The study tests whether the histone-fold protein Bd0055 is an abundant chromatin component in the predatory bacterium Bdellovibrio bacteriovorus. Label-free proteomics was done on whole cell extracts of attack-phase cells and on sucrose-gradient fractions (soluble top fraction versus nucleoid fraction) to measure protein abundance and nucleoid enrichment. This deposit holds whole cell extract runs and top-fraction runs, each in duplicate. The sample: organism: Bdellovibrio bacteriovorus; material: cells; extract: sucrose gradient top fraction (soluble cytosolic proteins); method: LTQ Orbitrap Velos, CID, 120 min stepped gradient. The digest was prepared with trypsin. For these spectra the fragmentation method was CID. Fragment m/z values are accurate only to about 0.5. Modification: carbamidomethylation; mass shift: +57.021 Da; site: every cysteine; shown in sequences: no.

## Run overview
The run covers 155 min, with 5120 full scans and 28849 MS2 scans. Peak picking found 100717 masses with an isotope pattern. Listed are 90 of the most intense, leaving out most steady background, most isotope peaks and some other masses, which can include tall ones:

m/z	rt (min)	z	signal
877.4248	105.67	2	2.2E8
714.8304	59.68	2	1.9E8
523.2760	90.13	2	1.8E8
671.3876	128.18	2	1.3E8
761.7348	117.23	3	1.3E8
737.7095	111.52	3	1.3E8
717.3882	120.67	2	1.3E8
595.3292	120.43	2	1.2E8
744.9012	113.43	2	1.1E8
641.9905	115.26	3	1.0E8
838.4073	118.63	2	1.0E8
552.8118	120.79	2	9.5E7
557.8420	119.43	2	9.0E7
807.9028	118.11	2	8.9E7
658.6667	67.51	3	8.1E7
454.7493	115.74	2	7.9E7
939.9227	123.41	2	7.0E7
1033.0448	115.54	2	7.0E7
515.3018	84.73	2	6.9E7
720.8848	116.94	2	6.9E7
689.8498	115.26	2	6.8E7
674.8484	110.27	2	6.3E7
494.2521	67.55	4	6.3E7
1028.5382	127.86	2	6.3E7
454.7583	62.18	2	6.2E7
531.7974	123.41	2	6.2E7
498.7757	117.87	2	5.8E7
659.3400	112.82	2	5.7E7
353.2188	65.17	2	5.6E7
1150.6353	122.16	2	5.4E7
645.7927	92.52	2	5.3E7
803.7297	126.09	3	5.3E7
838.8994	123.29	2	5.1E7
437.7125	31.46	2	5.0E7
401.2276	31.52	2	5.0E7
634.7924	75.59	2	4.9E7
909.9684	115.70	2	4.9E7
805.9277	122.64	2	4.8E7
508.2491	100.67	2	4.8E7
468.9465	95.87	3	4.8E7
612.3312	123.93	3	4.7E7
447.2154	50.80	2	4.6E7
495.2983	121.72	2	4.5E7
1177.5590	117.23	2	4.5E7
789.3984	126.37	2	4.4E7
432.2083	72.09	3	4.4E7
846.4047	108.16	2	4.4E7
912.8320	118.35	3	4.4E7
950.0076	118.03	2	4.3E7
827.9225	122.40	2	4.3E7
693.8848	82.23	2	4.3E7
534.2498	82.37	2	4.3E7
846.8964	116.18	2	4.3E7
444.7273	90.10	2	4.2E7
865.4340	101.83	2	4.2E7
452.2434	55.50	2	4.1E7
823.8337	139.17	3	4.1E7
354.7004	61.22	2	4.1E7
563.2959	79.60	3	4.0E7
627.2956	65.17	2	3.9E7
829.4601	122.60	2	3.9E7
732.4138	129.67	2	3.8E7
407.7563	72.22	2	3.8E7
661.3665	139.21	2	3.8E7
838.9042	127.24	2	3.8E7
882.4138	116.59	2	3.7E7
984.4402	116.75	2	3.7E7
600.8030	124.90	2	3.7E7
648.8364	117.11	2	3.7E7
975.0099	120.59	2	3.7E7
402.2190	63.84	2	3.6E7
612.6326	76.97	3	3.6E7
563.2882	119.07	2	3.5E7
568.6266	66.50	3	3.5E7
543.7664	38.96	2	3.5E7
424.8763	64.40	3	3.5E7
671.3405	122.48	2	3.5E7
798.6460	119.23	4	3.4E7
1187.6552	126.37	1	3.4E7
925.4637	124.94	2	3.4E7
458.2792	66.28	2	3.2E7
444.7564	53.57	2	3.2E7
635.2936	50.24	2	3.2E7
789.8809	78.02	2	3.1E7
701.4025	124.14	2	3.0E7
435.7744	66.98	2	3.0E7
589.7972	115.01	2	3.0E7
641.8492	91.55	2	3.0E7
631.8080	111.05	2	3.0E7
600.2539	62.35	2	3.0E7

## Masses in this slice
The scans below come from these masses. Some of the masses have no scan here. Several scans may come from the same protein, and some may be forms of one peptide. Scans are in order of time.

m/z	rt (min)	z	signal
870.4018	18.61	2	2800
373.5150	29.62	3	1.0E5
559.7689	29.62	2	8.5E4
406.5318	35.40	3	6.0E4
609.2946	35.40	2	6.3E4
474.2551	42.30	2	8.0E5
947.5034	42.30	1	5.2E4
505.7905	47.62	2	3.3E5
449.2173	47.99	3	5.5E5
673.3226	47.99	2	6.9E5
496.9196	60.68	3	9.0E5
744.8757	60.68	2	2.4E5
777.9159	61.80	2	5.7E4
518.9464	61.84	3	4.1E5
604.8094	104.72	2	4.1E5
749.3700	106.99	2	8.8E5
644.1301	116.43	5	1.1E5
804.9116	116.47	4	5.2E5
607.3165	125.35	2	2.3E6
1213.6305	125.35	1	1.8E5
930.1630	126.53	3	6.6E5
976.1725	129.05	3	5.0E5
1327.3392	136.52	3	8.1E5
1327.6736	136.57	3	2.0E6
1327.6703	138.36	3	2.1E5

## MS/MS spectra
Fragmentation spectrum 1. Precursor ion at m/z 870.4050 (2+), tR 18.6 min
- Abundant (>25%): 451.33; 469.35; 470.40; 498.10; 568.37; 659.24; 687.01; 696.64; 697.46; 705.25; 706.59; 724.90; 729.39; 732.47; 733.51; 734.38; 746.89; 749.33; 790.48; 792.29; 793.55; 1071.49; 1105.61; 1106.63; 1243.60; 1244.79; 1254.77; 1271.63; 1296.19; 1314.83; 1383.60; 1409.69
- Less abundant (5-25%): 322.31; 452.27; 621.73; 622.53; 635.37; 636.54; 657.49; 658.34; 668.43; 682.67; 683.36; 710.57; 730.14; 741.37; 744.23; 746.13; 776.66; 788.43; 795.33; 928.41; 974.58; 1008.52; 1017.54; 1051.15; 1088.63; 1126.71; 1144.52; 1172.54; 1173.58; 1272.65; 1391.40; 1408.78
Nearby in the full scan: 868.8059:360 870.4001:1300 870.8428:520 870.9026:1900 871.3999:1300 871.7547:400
Putative peptide: unknown

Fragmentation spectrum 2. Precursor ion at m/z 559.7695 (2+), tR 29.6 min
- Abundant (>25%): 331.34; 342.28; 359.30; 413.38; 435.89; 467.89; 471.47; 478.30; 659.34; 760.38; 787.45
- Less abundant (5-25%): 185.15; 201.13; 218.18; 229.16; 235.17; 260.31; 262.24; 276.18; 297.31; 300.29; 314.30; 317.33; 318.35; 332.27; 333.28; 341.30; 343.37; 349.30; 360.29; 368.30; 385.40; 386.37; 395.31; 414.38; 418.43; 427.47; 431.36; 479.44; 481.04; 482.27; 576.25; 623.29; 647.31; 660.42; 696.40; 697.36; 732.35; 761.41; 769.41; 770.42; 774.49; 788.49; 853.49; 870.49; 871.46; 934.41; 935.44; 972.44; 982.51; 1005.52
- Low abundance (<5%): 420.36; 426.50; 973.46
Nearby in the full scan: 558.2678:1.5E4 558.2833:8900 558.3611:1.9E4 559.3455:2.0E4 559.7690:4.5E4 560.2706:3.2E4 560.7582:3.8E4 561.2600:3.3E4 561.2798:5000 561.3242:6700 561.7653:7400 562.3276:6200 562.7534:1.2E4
Putative peptide: LAM(ox)QYHPDK
Estimated confidence: 99%
From: Chaperone protein DnaJ (dnaJ, Q6MGQ2)
Ion assignments: 185.15 b(2), 262.24 y(2), 314.30 b(3)-H2O, 341.30 y(3)-H2O, 359.30 y(3), 360.29 y(3) isotope, 385.40 y(6)-H2O²⁺, 467.89 y(7)²⁺, 623.29 b(5), 659.34 y(5), 660.42 y(5) isotope, 760.38 b(6), 761.41 b(6) isotope, 769.41 y(6)-H2O, 770.42 y(6)-NH3, 787.45 y(6), 788.49 y(6) isotope, 934.41 y(7), 935.44 y(7) isotope, 972.44 b(8), 973.46 b(8) isotope, 1005.52 y(8)

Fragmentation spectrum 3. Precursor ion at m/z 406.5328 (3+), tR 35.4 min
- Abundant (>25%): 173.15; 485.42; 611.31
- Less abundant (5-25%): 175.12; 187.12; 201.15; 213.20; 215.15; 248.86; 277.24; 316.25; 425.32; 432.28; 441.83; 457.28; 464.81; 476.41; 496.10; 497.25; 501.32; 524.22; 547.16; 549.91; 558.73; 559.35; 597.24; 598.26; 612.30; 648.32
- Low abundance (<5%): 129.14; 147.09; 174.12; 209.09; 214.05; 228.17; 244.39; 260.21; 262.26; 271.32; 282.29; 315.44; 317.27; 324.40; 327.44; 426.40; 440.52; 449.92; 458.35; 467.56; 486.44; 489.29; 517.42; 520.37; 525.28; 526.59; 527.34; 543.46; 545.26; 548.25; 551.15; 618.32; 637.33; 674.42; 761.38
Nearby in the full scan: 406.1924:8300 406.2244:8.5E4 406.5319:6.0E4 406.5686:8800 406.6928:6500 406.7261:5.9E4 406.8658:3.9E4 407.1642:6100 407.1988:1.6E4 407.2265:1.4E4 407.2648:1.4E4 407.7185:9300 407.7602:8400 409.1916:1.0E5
Putative peptide: TM(ox)AHLTDGVEK
Estimated confidence: 99%
From: Flagellar motor stator protein MotA (B9G79_03130, A0A1Z3N593)
Ion assignments: 147.09 y(1), 432.28 y(4), 449.92 y(8)²⁺, 457.28 b(4), 458.35 b(4) isotope, 476.41 y(9)-H2O²⁺, 485.42 y(9)²⁺, 547.16 y(5), 548.25 y(5) isotope, 558.73 y(10)²⁺, 648.32 y(6), 761.38 y(7)

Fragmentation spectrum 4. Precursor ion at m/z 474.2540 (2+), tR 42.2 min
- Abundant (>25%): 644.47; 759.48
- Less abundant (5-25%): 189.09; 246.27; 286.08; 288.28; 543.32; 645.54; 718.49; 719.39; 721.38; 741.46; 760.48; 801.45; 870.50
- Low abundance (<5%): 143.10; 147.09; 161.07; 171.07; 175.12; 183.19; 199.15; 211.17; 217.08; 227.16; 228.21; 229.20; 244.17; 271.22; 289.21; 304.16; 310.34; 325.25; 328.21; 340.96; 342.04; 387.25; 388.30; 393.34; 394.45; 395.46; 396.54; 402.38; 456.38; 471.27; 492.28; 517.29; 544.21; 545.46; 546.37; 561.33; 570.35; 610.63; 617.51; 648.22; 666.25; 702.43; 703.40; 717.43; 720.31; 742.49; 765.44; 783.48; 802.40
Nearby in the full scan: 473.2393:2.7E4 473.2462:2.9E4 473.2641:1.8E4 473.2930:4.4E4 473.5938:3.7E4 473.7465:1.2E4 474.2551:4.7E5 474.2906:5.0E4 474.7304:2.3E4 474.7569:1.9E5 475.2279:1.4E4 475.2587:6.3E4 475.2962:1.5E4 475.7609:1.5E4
Putative peptide: STDTSPLVK
Estimated confidence: 99%
From: Chaperone protein DnaJ (dnaJ, Q6MGQ2)
Ion assignments: 147.09 y(1), 161.07 a(2), 171.07 b(2)-H2O, 189.09 b(2), 228.21 y(2)-H2O, 246.27 y(2), 286.08 b(3)-H2O, 304.16 b(3), 387.25 b(4)-H2O, 456.38 y(4), 492.28 b(5), 543.32 y(5), 544.21 y(5) isotope, 561.33 a(6), 644.47 y(6), 645.54 y(6) isotope, 702.43 b(7), 741.46 y(7)-H2O, 759.48 y(7), 760.48 y(7) isotope, 783.48 b(8)-H2O, 801.45 b(8), 802.40 b(8) isotope

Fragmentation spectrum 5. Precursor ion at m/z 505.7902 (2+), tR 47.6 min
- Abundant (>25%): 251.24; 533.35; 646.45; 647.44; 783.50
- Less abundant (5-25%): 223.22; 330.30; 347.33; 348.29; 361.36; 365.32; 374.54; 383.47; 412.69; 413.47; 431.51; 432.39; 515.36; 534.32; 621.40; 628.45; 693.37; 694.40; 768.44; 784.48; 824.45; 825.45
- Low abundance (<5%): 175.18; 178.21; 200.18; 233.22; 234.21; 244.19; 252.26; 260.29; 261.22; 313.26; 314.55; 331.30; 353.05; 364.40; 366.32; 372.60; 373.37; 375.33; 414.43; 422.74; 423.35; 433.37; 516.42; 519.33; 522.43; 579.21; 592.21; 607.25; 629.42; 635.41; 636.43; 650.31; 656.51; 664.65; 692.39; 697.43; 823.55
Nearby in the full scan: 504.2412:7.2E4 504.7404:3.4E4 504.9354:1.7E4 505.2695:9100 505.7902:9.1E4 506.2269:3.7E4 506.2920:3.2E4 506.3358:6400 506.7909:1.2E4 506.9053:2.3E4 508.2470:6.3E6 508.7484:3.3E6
Putative peptide: NLHLTASVR
Estimated confidence: 99%
From: Schlafen group 3-like DNA/RNA helicase domain-containing protein (Bd2676, Q6MJU2)
Ion assignments: 175.18 y(1), 200.18 a(2), 347.33 b(3)-H2O, 361.36 y(3), 365.32 b(3), 366.32 b(3) isotope, 383.47 y(7)-H2O²⁺, 432.39 y(4), 433.37 y(4) isotope, 515.36 y(5)-H2O, 533.35 y(5), 534.32 y(5) isotope, 628.45 y(6)-H2O, 646.45 y(6), 647.44 y(6) isotope, 783.50 y(7), 784.48 y(7) isotope

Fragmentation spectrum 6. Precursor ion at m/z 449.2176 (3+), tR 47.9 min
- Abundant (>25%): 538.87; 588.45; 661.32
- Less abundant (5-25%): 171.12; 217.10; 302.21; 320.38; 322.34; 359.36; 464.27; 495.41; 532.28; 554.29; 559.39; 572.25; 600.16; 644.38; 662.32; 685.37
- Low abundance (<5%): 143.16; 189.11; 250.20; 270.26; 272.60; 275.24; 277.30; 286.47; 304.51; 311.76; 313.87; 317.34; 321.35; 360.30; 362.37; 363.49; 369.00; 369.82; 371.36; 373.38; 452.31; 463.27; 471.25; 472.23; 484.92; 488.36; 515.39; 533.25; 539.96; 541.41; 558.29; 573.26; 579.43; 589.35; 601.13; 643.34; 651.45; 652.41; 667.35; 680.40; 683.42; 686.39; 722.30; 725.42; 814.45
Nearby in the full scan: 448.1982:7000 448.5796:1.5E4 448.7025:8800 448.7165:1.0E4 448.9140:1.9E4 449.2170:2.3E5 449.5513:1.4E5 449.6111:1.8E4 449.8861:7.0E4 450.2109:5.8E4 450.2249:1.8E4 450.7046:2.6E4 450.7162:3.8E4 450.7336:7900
Putative peptide: AHDFTLEEQQK
Estimated confidence: 99%
From: Schlafen group 3-like DNA/RNA helicase domain-containing protein (Bd2676, Q6MJU2)
Ion assignments: 275.24 y(2), 322.34 y(5)-H2O²⁺, 471.25 b(4), 532.28 y(4), 533.25 y(4) isotope, 554.29 b(5)-H2O, 572.25 b(5), 573.26 b(5) isotope, 600.16 b(10)²⁺, 661.32 y(5), 662.32 y(5) isotope, 667.35 b(6)-H2O, 685.37 b(6), 686.39 b(6) isotope, 814.45 b(7)

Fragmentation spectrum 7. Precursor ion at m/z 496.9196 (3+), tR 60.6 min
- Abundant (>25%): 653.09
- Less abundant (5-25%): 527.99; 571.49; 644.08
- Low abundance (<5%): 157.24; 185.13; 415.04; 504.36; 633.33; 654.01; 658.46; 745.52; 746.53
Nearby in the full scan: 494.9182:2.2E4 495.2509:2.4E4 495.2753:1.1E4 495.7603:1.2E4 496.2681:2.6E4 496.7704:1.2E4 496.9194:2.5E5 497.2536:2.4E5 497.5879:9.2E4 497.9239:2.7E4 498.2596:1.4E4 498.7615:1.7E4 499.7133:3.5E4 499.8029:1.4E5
Putative peptide: ALYSGHQVEEISR
Estimated confidence: 90%
From: Schlafen group 3-like DNA/RNA helicase domain-containing protein (Bd2676, Q6MJU2)
Ion assignments: 185.13 b(2), 504.36 y(4), 527.99 y(9)²⁺, 571.49 y(10)²⁺, 633.33 y(5), 644.08 y(11)-H2O²⁺, 653.09 y(11)²⁺

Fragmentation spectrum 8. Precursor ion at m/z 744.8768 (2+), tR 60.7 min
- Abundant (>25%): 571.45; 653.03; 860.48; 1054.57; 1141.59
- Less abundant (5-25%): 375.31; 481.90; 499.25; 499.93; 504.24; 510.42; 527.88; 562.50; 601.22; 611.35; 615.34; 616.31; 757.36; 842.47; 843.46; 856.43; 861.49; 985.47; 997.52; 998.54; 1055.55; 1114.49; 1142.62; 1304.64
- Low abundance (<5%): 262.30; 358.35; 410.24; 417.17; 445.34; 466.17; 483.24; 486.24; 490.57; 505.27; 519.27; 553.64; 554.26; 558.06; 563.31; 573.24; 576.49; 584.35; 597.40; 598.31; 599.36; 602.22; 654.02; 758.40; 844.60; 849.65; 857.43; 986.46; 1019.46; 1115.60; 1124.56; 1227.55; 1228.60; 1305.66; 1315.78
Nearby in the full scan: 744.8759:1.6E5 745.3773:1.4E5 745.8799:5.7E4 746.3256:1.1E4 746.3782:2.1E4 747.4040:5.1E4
The same neutral mass as scan 7, in a different charge state and at about the same time. Recurring here: scan 7's y(4), y(9)²⁺, y(10)²⁺ and y(11)²⁺.
Putative peptide: ALYSGHQVEEISR
Estimated confidence: 99%
From: Schlafen group 3-like DNA/RNA helicase domain-containing protein (Bd2676, Q6MJU2)
Ion assignments: 262.30 y(2), 375.31 y(3), 417.17 b(4)-H2O, 486.24 y(4)-H2O, 499.25 y(8)²⁺, 504.24 y(4), 505.27 y(4) isotope, 527.88 y(9)²⁺, 562.50 y(10)-H2O²⁺, 571.45 y(10)²⁺, 611.35 b(6)-H2O, 615.34 y(5)-H2O, 653.03 y(11)²⁺, 757.36 b(7), 758.40 b(7) isotope, 842.47 y(7)-H2O, 843.46 y(7)-NH3, 844.60 y(7)-NH3 isotope, 856.43 b(8), 857.43 b(8) isotope, 860.48 y(7), 861.49 y(7) isotope, 985.47 b(9), 986.46 b(9) isotope, 997.52 y(8), 998.54 y(8) isotope, 1054.57 y(9), 1055.55 y(9) isotope, 1114.49 b(10), 1115.60 b(10) isotope, 1124.56 y(10)-NH3, 1141.59 y(10), 1142.62 y(10) isotope, 1227.55 b(11), 1228.60 b(11) isotope, 1304.64 y(11), 1305.66 y(11) isotope

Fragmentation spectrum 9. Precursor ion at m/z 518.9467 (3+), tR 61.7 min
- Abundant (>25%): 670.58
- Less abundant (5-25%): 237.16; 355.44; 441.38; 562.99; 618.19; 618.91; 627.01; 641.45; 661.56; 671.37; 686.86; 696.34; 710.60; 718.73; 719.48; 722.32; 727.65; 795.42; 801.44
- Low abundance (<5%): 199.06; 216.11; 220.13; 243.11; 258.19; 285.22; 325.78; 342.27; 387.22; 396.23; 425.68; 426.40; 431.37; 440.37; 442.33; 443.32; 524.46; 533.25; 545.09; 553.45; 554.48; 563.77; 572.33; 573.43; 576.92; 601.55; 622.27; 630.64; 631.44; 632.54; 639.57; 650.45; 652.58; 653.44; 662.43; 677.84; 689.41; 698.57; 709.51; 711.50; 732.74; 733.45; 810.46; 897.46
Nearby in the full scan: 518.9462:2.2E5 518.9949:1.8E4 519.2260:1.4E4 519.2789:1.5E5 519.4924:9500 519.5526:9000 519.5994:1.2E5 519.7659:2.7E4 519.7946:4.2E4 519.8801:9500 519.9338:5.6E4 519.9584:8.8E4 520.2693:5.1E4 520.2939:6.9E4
Putative peptide: TNSQNLSTHLQALK
Estimated confidence: 99%
From: Schlafen group 3-like DNA/RNA helicase domain-containing protein (Bd2676, Q6MJU2)
Ion assignments: 216.11 b(2), 431.37 b(4), 562.99 y(10)²⁺, 572.33 y(5), 573.43 y(5) isotope, 618.19 y(11)-H2O²⁺ or y(11)-NH3²⁺, 627.01 y(11)²⁺, 661.56 y(12)-H2O²⁺, 670.58 y(12)²⁺, 696.34 b(13)-NH3²⁺ or b(13)-H2O²⁺, 709.51 y(6), 727.65 y(13)²⁺, 810.46 y(7), 897.46 y(8)

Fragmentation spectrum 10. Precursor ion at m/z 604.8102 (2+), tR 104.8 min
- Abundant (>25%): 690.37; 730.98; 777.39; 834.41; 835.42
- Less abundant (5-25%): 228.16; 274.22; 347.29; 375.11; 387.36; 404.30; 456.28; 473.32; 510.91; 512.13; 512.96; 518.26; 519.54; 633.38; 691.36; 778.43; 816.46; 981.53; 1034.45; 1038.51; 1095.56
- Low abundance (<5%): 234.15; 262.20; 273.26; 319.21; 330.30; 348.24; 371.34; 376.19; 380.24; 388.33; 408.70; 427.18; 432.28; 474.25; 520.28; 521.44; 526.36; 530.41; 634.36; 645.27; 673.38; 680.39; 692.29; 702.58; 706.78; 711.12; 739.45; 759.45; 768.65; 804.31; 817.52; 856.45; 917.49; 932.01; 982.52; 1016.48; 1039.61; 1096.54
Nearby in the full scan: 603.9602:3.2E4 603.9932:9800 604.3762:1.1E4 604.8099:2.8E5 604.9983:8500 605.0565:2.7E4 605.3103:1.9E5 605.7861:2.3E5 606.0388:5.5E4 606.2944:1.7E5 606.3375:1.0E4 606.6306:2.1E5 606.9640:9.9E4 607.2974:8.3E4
Putative peptide: LGGFGSGDMLVR
Estimated confidence: 99%
From: Chaperone protein DnaJ (dnaJ, Q6MGQ2)
Ion assignments: 228.16 b(3), 274.22 y(2), 347.29 a(4), 387.36 y(3), 404.30 a(5), 432.28 b(5), 510.91 y(10)-H2O²⁺, 518.26 y(4), 633.38 y(5), 634.36 y(5) isotope, 690.37 y(6), 691.36 b(8), 692.29 b(8) isotope, 759.45 y(7)-H2O, 777.39 y(7), 778.43 y(7) isotope, 804.31 b(9)-H2O, 816.46 y(8)-H2O, 817.52 y(8)-H2O isotope, 834.41 y(8), 835.42 y(8) isotope, 917.49 b(10)-H2O, 981.53 y(9), 982.52 y(9) isotope, 1016.48 b(11)-H2O, 1034.45 b(11), 1038.51 y(10), 1039.61 y(10) isotope, 1095.56 y(11), 1096.54 y(11) isotope

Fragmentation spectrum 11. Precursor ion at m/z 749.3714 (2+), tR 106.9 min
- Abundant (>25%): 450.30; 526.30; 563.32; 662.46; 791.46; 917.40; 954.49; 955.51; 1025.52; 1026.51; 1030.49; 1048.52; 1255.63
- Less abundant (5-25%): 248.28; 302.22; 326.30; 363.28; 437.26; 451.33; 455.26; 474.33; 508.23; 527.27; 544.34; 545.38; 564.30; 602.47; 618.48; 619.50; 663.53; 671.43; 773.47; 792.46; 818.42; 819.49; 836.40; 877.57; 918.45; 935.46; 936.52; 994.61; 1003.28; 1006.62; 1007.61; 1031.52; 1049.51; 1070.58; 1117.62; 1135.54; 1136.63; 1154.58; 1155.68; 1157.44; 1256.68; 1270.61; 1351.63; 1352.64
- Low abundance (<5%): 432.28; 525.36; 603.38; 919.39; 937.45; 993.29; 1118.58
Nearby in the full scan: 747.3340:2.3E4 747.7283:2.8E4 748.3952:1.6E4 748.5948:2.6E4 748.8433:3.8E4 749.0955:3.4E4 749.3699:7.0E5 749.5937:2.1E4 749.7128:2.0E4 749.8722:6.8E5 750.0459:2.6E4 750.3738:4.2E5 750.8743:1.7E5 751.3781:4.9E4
Putative peptide: EITEAYEVLSDTK
Estimated confidence: 99%
From: Chaperone protein DnaJ (dnaJ, Q6MGQ2)
Ion assignments: 248.28 y(2), 326.30 b(3)-H2O, 363.28 y(3), 432.28 y(4)-H2O, 450.30 y(4), 451.33 y(4) isotope, 455.26 b(4)-H2O, 526.30 b(5)-H2O, 527.27 b(5)-H2O isotope, 544.34 b(5), 545.38 y(5)-H2O, 563.32 y(5), 564.30 y(5) isotope, 619.50 y(11)-H2O²⁺, 662.46 y(6), 663.53 y(6) isotope, 773.47 y(7)-H2O, 791.46 y(7), 792.46 y(7) isotope, 818.42 b(7)-H2O, 819.49 b(7)-H2O isotope, 836.40 b(7), 917.40 b(8)-H2O, 918.45 b(8)-H2O isotope, 935.46 b(8), 954.49 y(8), 955.51 y(8) isotope, 1025.52 y(9), 1026.51 y(9) isotope, 1030.49 b(9)-H2O, 1031.52 b(9)-H2O isotope, 1048.52 b(9), 1049.51 b(9) isotope, 1117.62 b(10)-H2O, 1135.54 b(10), 1136.63 b(10) isotope, 1154.58 y(10), 1155.68 y(10) isotope, 1255.63 y(11), 1256.68 y(11) isotope, 1351.63 b(12)

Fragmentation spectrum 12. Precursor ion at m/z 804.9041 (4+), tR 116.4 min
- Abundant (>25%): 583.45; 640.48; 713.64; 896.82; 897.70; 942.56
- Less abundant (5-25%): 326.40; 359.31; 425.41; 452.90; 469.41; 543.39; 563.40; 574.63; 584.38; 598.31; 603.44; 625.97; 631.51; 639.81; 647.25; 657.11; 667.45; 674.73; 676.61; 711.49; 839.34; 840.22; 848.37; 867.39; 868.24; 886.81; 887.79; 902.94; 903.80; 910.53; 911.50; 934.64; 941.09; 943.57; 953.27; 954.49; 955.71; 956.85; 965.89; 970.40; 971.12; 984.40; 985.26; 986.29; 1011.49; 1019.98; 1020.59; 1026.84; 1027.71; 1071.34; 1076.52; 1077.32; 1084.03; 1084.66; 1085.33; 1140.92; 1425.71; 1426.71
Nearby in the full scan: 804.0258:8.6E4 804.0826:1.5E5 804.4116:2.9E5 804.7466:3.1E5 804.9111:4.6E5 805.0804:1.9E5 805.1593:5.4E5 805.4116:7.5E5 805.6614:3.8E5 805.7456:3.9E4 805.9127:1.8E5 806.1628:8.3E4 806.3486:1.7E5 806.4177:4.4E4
Putative peptide: NFHEGSHQIDIFPVLVATEATHTEALPSR
Estimated confidence: 90%
From: Schlafen group 3-like DNA/RNA helicase domain-containing protein (Bd2676, Q6MJU2)
Ion assignments: 359.31 y(3), 469.41 b(8)²⁺, 543.39 y(5), 583.45 b(10)²⁺, 598.31 y(17)³⁺, 639.81 b(11)²⁺, 647.25 y(18)³⁺, 657.11 y(12)²⁺, 713.64 b(12)²⁺, 848.37 y(16)²⁺, 868.24 b(15)²⁺, 896.82 y(17)²⁺, 910.53 y(8), 911.50 y(8) isotope, 953.27 b(17)²⁺, 970.40 y(18)²⁺, 1011.49 y(9), 1026.84 y(19)²⁺, 1084.03 y(20)²⁺, 1140.92 y(21)²⁺, 1425.71 b(12), 1426.71 b(12) isotope

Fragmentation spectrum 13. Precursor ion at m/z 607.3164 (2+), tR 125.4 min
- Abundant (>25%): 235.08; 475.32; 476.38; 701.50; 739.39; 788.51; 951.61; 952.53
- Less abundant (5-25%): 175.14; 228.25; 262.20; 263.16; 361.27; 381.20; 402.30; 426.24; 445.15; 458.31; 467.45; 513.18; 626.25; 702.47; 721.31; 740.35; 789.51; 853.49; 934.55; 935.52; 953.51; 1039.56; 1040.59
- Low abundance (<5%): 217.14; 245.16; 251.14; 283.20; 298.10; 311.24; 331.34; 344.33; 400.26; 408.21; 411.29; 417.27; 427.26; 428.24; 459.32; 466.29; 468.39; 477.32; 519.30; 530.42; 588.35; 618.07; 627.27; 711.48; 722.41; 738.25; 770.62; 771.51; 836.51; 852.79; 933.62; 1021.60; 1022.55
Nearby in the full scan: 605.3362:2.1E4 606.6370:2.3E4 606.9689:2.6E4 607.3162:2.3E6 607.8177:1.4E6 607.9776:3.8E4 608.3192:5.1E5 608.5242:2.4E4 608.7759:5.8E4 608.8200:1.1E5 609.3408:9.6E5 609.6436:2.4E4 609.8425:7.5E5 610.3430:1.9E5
Putative peptide: DFYSLLNVSR
Estimated confidence: 99%
From: Chaperone protein DnaJ (dnaJ, Q6MGQ2)
Ion assignments: 175.14 y(1), 235.08 a(2), 262.20 y(2), 263.16 b(2), 344.33 y(3)-NH3, 361.27 y(3), 408.21 b(3)-H2O, 426.24 b(3), 427.26 b(3) isotope, 458.31 y(4)-NH3, 467.45 y(8)-H2O²⁺, 475.32 y(4), 513.18 b(4), 588.35 y(5), 626.25 b(5), 627.27 b(5) isotope, 701.50 y(6), 702.47 y(6) isotope, 739.39 b(6), 740.35 b(6) isotope, 788.51 y(7), 789.51 y(7) isotope, 836.51 b(7)-NH3, 853.49 b(7), 933.62 y(8)-H2O, 951.61 y(8), 1021.60 b(9)-H2O, 1022.55 b(9)-NH3, 1039.56 b(9), 1040.59 b(9) isotope

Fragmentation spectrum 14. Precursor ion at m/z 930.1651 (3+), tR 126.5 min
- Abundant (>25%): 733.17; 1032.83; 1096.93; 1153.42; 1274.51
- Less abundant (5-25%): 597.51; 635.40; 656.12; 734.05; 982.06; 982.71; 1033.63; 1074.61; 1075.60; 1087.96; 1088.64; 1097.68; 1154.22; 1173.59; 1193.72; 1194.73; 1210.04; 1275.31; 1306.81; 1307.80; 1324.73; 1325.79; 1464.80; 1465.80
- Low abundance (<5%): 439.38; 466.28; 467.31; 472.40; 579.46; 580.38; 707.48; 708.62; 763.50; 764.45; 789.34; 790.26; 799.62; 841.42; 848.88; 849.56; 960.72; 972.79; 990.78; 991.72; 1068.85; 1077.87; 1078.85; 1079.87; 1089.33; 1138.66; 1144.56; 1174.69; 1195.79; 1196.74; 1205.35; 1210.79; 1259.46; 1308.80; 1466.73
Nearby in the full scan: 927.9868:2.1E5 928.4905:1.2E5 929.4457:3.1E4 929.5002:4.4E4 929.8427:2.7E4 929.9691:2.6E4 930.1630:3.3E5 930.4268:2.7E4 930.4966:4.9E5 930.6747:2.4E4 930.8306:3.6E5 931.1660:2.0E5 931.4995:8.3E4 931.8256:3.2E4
Putative peptide: QIEILQTSLQGIPGHVYFEYSIPR
Estimated confidence: 99%
From: Schlafen group 3-like DNA/RNA helicase domain-containing protein (Bd2676, Q6MJU2)
Ion assignments: 466.28 b(4)-H2O, 467.31 b(4)-NH3, 472.40 y(4), 579.46 b(5)-H2O, 597.51 b(5), 635.40 y(5), 656.12 y(10)²⁺, 707.48 b(6)-H2O, 733.17 y(12)²⁺, 764.45 y(6), 789.34 y(13)²⁺, 982.06 y(17)²⁺, 1032.83 y(18)²⁺, 1074.61 y(8), 1075.60 y(8) isotope, 1096.93 y(19)²⁺, 1153.42 y(20)²⁺, 1173.59 y(9), 1174.69 y(9) isotope, 1210.04 y(21)²⁺, 1274.51 y(22)²⁺, 1306.81 b(12)-H2O, 1307.80 b(23)²⁺, 1324.73 b(12), 1325.79 b(12) isotope, 1464.80 y(12), 1465.80 y(12) isotope

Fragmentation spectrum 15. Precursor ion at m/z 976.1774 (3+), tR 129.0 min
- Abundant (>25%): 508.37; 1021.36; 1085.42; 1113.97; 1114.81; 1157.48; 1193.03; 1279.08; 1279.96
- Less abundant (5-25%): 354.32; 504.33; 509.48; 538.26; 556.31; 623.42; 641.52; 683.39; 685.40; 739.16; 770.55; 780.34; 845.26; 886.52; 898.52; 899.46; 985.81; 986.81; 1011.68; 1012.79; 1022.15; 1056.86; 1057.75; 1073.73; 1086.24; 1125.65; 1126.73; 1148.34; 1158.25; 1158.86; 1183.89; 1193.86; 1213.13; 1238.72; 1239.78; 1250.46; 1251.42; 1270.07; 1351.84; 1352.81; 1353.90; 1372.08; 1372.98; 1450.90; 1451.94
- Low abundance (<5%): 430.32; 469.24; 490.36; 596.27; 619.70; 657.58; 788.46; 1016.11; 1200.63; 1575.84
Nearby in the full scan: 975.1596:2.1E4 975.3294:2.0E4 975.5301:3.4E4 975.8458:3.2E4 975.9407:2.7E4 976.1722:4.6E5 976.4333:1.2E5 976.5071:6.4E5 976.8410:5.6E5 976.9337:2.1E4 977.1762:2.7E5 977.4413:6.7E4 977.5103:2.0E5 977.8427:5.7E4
Putative peptide: LAGEGDASGGAAAGDLYVIINIQEHPLFK
Estimated confidence: 99%
From: Chaperone protein DnaJ (dnaJ, Q6MGQ2)
Ion assignments: 504.33 y(4), 596.27 b(7)-H2O, 623.42 y(5)-H2O, 641.52 y(5), 683.39 b(8)-H2O, 770.55 y(6), 788.46 b(18)²⁺, 886.52 b(11), 898.52 y(7), 899.46 y(7) isotope, 985.81 y(17)²⁺, 1011.68 y(8), 1021.36 y(18)²⁺, 1056.86 y(19)²⁺, 1085.42 b(14) or y(20)²⁺, 1113.97 y(21)²⁺, 1125.65 y(9), 1126.73 y(9) isotope, 1148.34 y(22)-H2O²⁺, 1157.48 y(22)²⁺, 1193.03 y(23)²⁺, 1200.63 b(15), 1238.72 y(10), 1239.78 y(10) isotope, 1250.46 y(24)²⁺, 1279.08 y(25)²⁺, 1351.84 y(11), 1352.81 y(11) isotope, 1372.08 y(27)²⁺, 1450.90 y(12), 1451.94 y(12) isotope, 1575.84 b(18)

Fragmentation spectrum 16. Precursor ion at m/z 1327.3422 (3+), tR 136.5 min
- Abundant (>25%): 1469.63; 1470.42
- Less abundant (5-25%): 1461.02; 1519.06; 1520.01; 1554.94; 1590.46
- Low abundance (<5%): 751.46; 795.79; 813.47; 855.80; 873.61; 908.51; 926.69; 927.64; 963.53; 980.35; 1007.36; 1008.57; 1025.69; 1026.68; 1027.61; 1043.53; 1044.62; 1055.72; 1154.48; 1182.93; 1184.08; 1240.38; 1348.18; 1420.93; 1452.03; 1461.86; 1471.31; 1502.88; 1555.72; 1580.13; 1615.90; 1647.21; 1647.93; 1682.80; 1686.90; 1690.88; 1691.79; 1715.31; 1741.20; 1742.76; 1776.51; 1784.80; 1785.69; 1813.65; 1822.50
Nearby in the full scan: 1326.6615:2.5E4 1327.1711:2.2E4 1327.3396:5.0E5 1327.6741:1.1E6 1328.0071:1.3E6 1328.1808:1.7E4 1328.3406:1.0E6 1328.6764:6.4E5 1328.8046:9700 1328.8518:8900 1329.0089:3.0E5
Putative peptide: LSLVSTSNAAVPFTNNGPTPLLVADVWEHAYYVDYR
Estimated confidence: 90%
From: Superoxide dismutase (sodB, Q6MHD3)
Ion assignments: 1025.69 b(11)-H2O, 1026.68 b(11)-H2O isotope, 1043.53 b(11), 1044.62 b(11) isotope, 1154.48 y(19)²⁺, 1469.63 y(25)²⁺, 1519.06 y(26)²⁺, 1647.21 y(29)²⁺, 1784.80 y(32)²⁺

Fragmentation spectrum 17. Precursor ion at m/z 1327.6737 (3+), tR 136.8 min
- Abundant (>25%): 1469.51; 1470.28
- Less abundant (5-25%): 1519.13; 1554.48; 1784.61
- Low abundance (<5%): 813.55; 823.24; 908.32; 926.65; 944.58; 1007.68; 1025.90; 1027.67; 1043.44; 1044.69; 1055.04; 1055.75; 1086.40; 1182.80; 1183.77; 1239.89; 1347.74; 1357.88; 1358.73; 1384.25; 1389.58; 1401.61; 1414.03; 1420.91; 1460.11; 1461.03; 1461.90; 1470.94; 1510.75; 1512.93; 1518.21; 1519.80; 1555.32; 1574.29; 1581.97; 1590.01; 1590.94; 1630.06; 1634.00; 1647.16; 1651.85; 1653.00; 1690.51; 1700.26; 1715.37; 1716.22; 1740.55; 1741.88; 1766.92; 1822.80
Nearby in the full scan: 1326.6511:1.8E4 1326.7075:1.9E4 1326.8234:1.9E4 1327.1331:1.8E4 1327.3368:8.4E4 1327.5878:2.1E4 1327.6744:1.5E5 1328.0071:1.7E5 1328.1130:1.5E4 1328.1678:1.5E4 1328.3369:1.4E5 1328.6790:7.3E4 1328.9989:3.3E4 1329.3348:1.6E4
Against scan 16, this peptide measures about 0.99 Da heavier. Recurring here: that scan's b(11), y(25)²⁺ and y(26)²⁺.
Putative peptide: LSLVSTSNAAVPFTNN(deam)GPTPLLVADVWEHAYYVDYR
Estimated confidence: 70%
Runners-up: LSLVSTSNAAVPFTN(deam)NGPTPLLVADVWEHAYYVDYR - 10%; LSLVSTSNAAVPFTNNGPTPLLVADVWEHAYYVDYR selected as M+1 - 5%; something else - 15%
From: Superoxide dismutase (sodB, Q6MHD3)
Ion assignments, taking the likeliest candidate: 1043.44 b(11), 1182.80 y(20)²⁺, 1401.61 y(10), 1469.51 y(25)²⁺, 1519.13 y(26)²⁺, 1554.48 y(27)²⁺

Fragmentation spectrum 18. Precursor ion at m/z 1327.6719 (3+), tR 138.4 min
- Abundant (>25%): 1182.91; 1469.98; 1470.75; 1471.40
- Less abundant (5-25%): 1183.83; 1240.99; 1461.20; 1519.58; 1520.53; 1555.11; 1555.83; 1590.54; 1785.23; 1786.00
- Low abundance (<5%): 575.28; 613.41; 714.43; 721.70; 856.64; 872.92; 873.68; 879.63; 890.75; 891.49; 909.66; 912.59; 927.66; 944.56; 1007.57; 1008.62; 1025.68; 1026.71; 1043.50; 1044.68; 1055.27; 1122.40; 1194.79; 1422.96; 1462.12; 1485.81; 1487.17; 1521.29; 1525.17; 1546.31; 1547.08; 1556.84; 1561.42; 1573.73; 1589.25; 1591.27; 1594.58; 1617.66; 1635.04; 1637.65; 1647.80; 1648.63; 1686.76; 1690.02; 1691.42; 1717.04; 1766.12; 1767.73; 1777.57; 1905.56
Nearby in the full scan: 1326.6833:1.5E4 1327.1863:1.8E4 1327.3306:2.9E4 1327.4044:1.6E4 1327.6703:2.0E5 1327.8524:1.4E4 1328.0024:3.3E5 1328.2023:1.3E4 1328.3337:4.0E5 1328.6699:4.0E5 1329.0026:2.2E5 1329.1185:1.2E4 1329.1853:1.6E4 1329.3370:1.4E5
Relative to scan 16, the neutral mass is about 0.99 Da heavier. The peaks in common include that scan's b(11), y(25)²⁺ and y(32)²⁺.
Putative peptide: LSLVSTSNAAVPFTNN(deam)GPTPLLVADVWEHAYYVDYR
Estimated confidence: 80%
Runners-up: LSLVSTSNAAVPFTN(deam)NGPTPLLVADVWEHAYYVDYR - 10%
Too few site-determining ions to place the modification firmly.
From: Superoxide dismutase (sodB, Q6MHD3)
Ion assignments, taking the likeliest candidate: 944.56 b(10), 1025.68 b(11)-H2O, 1026.71 b(11)-H2O isotope, 1043.50 b(11), 1044.68 b(11) isotope, 1055.27 y(17)²⁺, 1182.91 y(20)²⁺, 1240.99 b(25)²⁺, 1469.98 y(25)²⁺, 1519.58 y(26)²⁺, 1555.11 y(27)²⁺, 1590.54 y(28)²⁺, 1617.66 b(16), 1785.23 y(32)²⁺

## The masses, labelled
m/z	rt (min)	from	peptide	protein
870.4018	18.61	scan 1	unlabelled	-
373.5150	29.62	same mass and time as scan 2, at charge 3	LAM(ox)QYHPDK	dnaJ
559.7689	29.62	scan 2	LAM(ox)QYHPDK	dnaJ
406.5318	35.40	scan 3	TM(ox)AHLTDGVEK	Flagellar motor stator protein MotA (A0A1Z3N593)
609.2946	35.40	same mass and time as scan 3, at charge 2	TM(ox)AHLTDGVEK	Flagellar motor stator protein MotA (A0A1Z3N593)
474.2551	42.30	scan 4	STDTSPLVK	dnaJ
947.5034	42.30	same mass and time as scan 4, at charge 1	STDTSPLVK	dnaJ
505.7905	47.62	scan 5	NLHLTASVR	Schlafen group 3-like DNA/RNA helicase domain-containing protein (Q6MJU2)
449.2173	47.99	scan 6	AHDFTLEEQQK	Schlafen group 3-like DNA/RNA helicase domain-containing protein (Q6MJU2)
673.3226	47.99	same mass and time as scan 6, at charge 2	AHDFTLEEQQK	Schlafen group 3-like DNA/RNA helicase domain-containing protein (Q6MJU2)
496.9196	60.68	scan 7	ALYSGHQVEEISR	Schlafen group 3-like DNA/RNA helicase domain-containing protein (Q6MJU2)
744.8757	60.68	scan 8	ALYSGHQVEEISR	Schlafen group 3-like DNA/RNA helicase domain-containing protein (Q6MJU2)
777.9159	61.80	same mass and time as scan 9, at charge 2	TNSQNLSTHLQALK	Schlafen group 3-like DNA/RNA helicase domain-containing protein (Q6MJU2)
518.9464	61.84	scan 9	TNSQNLSTHLQALK	Schlafen group 3-like DNA/RNA helicase domain-containing protein (Q6MJU2)
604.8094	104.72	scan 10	LGGFGSGDMLVR	dnaJ
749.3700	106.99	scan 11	EITEAYEVLSDTK	dnaJ
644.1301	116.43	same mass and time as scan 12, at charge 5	NFHEGSHQIDIFPVLVATEATHTEALPSR	Schlafen group 3-like DNA/RNA helicase domain-containing protein (Q6MJU2)
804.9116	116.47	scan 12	NFHEGSHQIDIFPVLVATEATHTEALPSR	Schlafen group 3-like DNA/RNA helicase domain-containing protein (Q6MJU2)
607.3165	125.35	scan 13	DFYSLLNVSR	dnaJ
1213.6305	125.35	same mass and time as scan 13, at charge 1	DFYSLLNVSR	dnaJ
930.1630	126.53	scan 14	QIEILQTSLQGIPGHVYFEYSIPR	Schlafen group 3-like DNA/RNA helicase domain-containing protein (Q6MJU2)
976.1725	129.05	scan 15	LAGEGDASGGAAAGDLYVIINIQEHPLFK	dnaJ
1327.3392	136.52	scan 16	LSLVSTSNAAVPFTNNGPTPLLVADVWEHAYYVDYR	sodB
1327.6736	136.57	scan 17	LSLVSTSNAAVPFTNN(deam)GPTPLLVADVWEHAYYVDYR (modification uncertain)	sodB
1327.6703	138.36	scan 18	LSLVSTSNAAVPFTNN(deam)GPTPLLVADVWEHAYYVDYR (site uncertain)	sodB

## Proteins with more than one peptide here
- Scans 2, 4, 10, 11, 13 and 15: 6 peptides of Chaperone protein DnaJ (dnaJ, Q6MGQ2). These scans cover residues 5-14, 28-36, 49-61, 195-223, 279-290 and 313-321 of its 335 residues.
- Scans 5, 6, 7, 8, 9, 12 and 14: 6 peptides of Schlafen group 3-like DNA/RNA helicase domain-containing protein (Bd2676, Q6MJU2). These scans cover residues 28-38, 44-67, 111-139, 150-163, 193-205 and 443-451 of its 652 residues.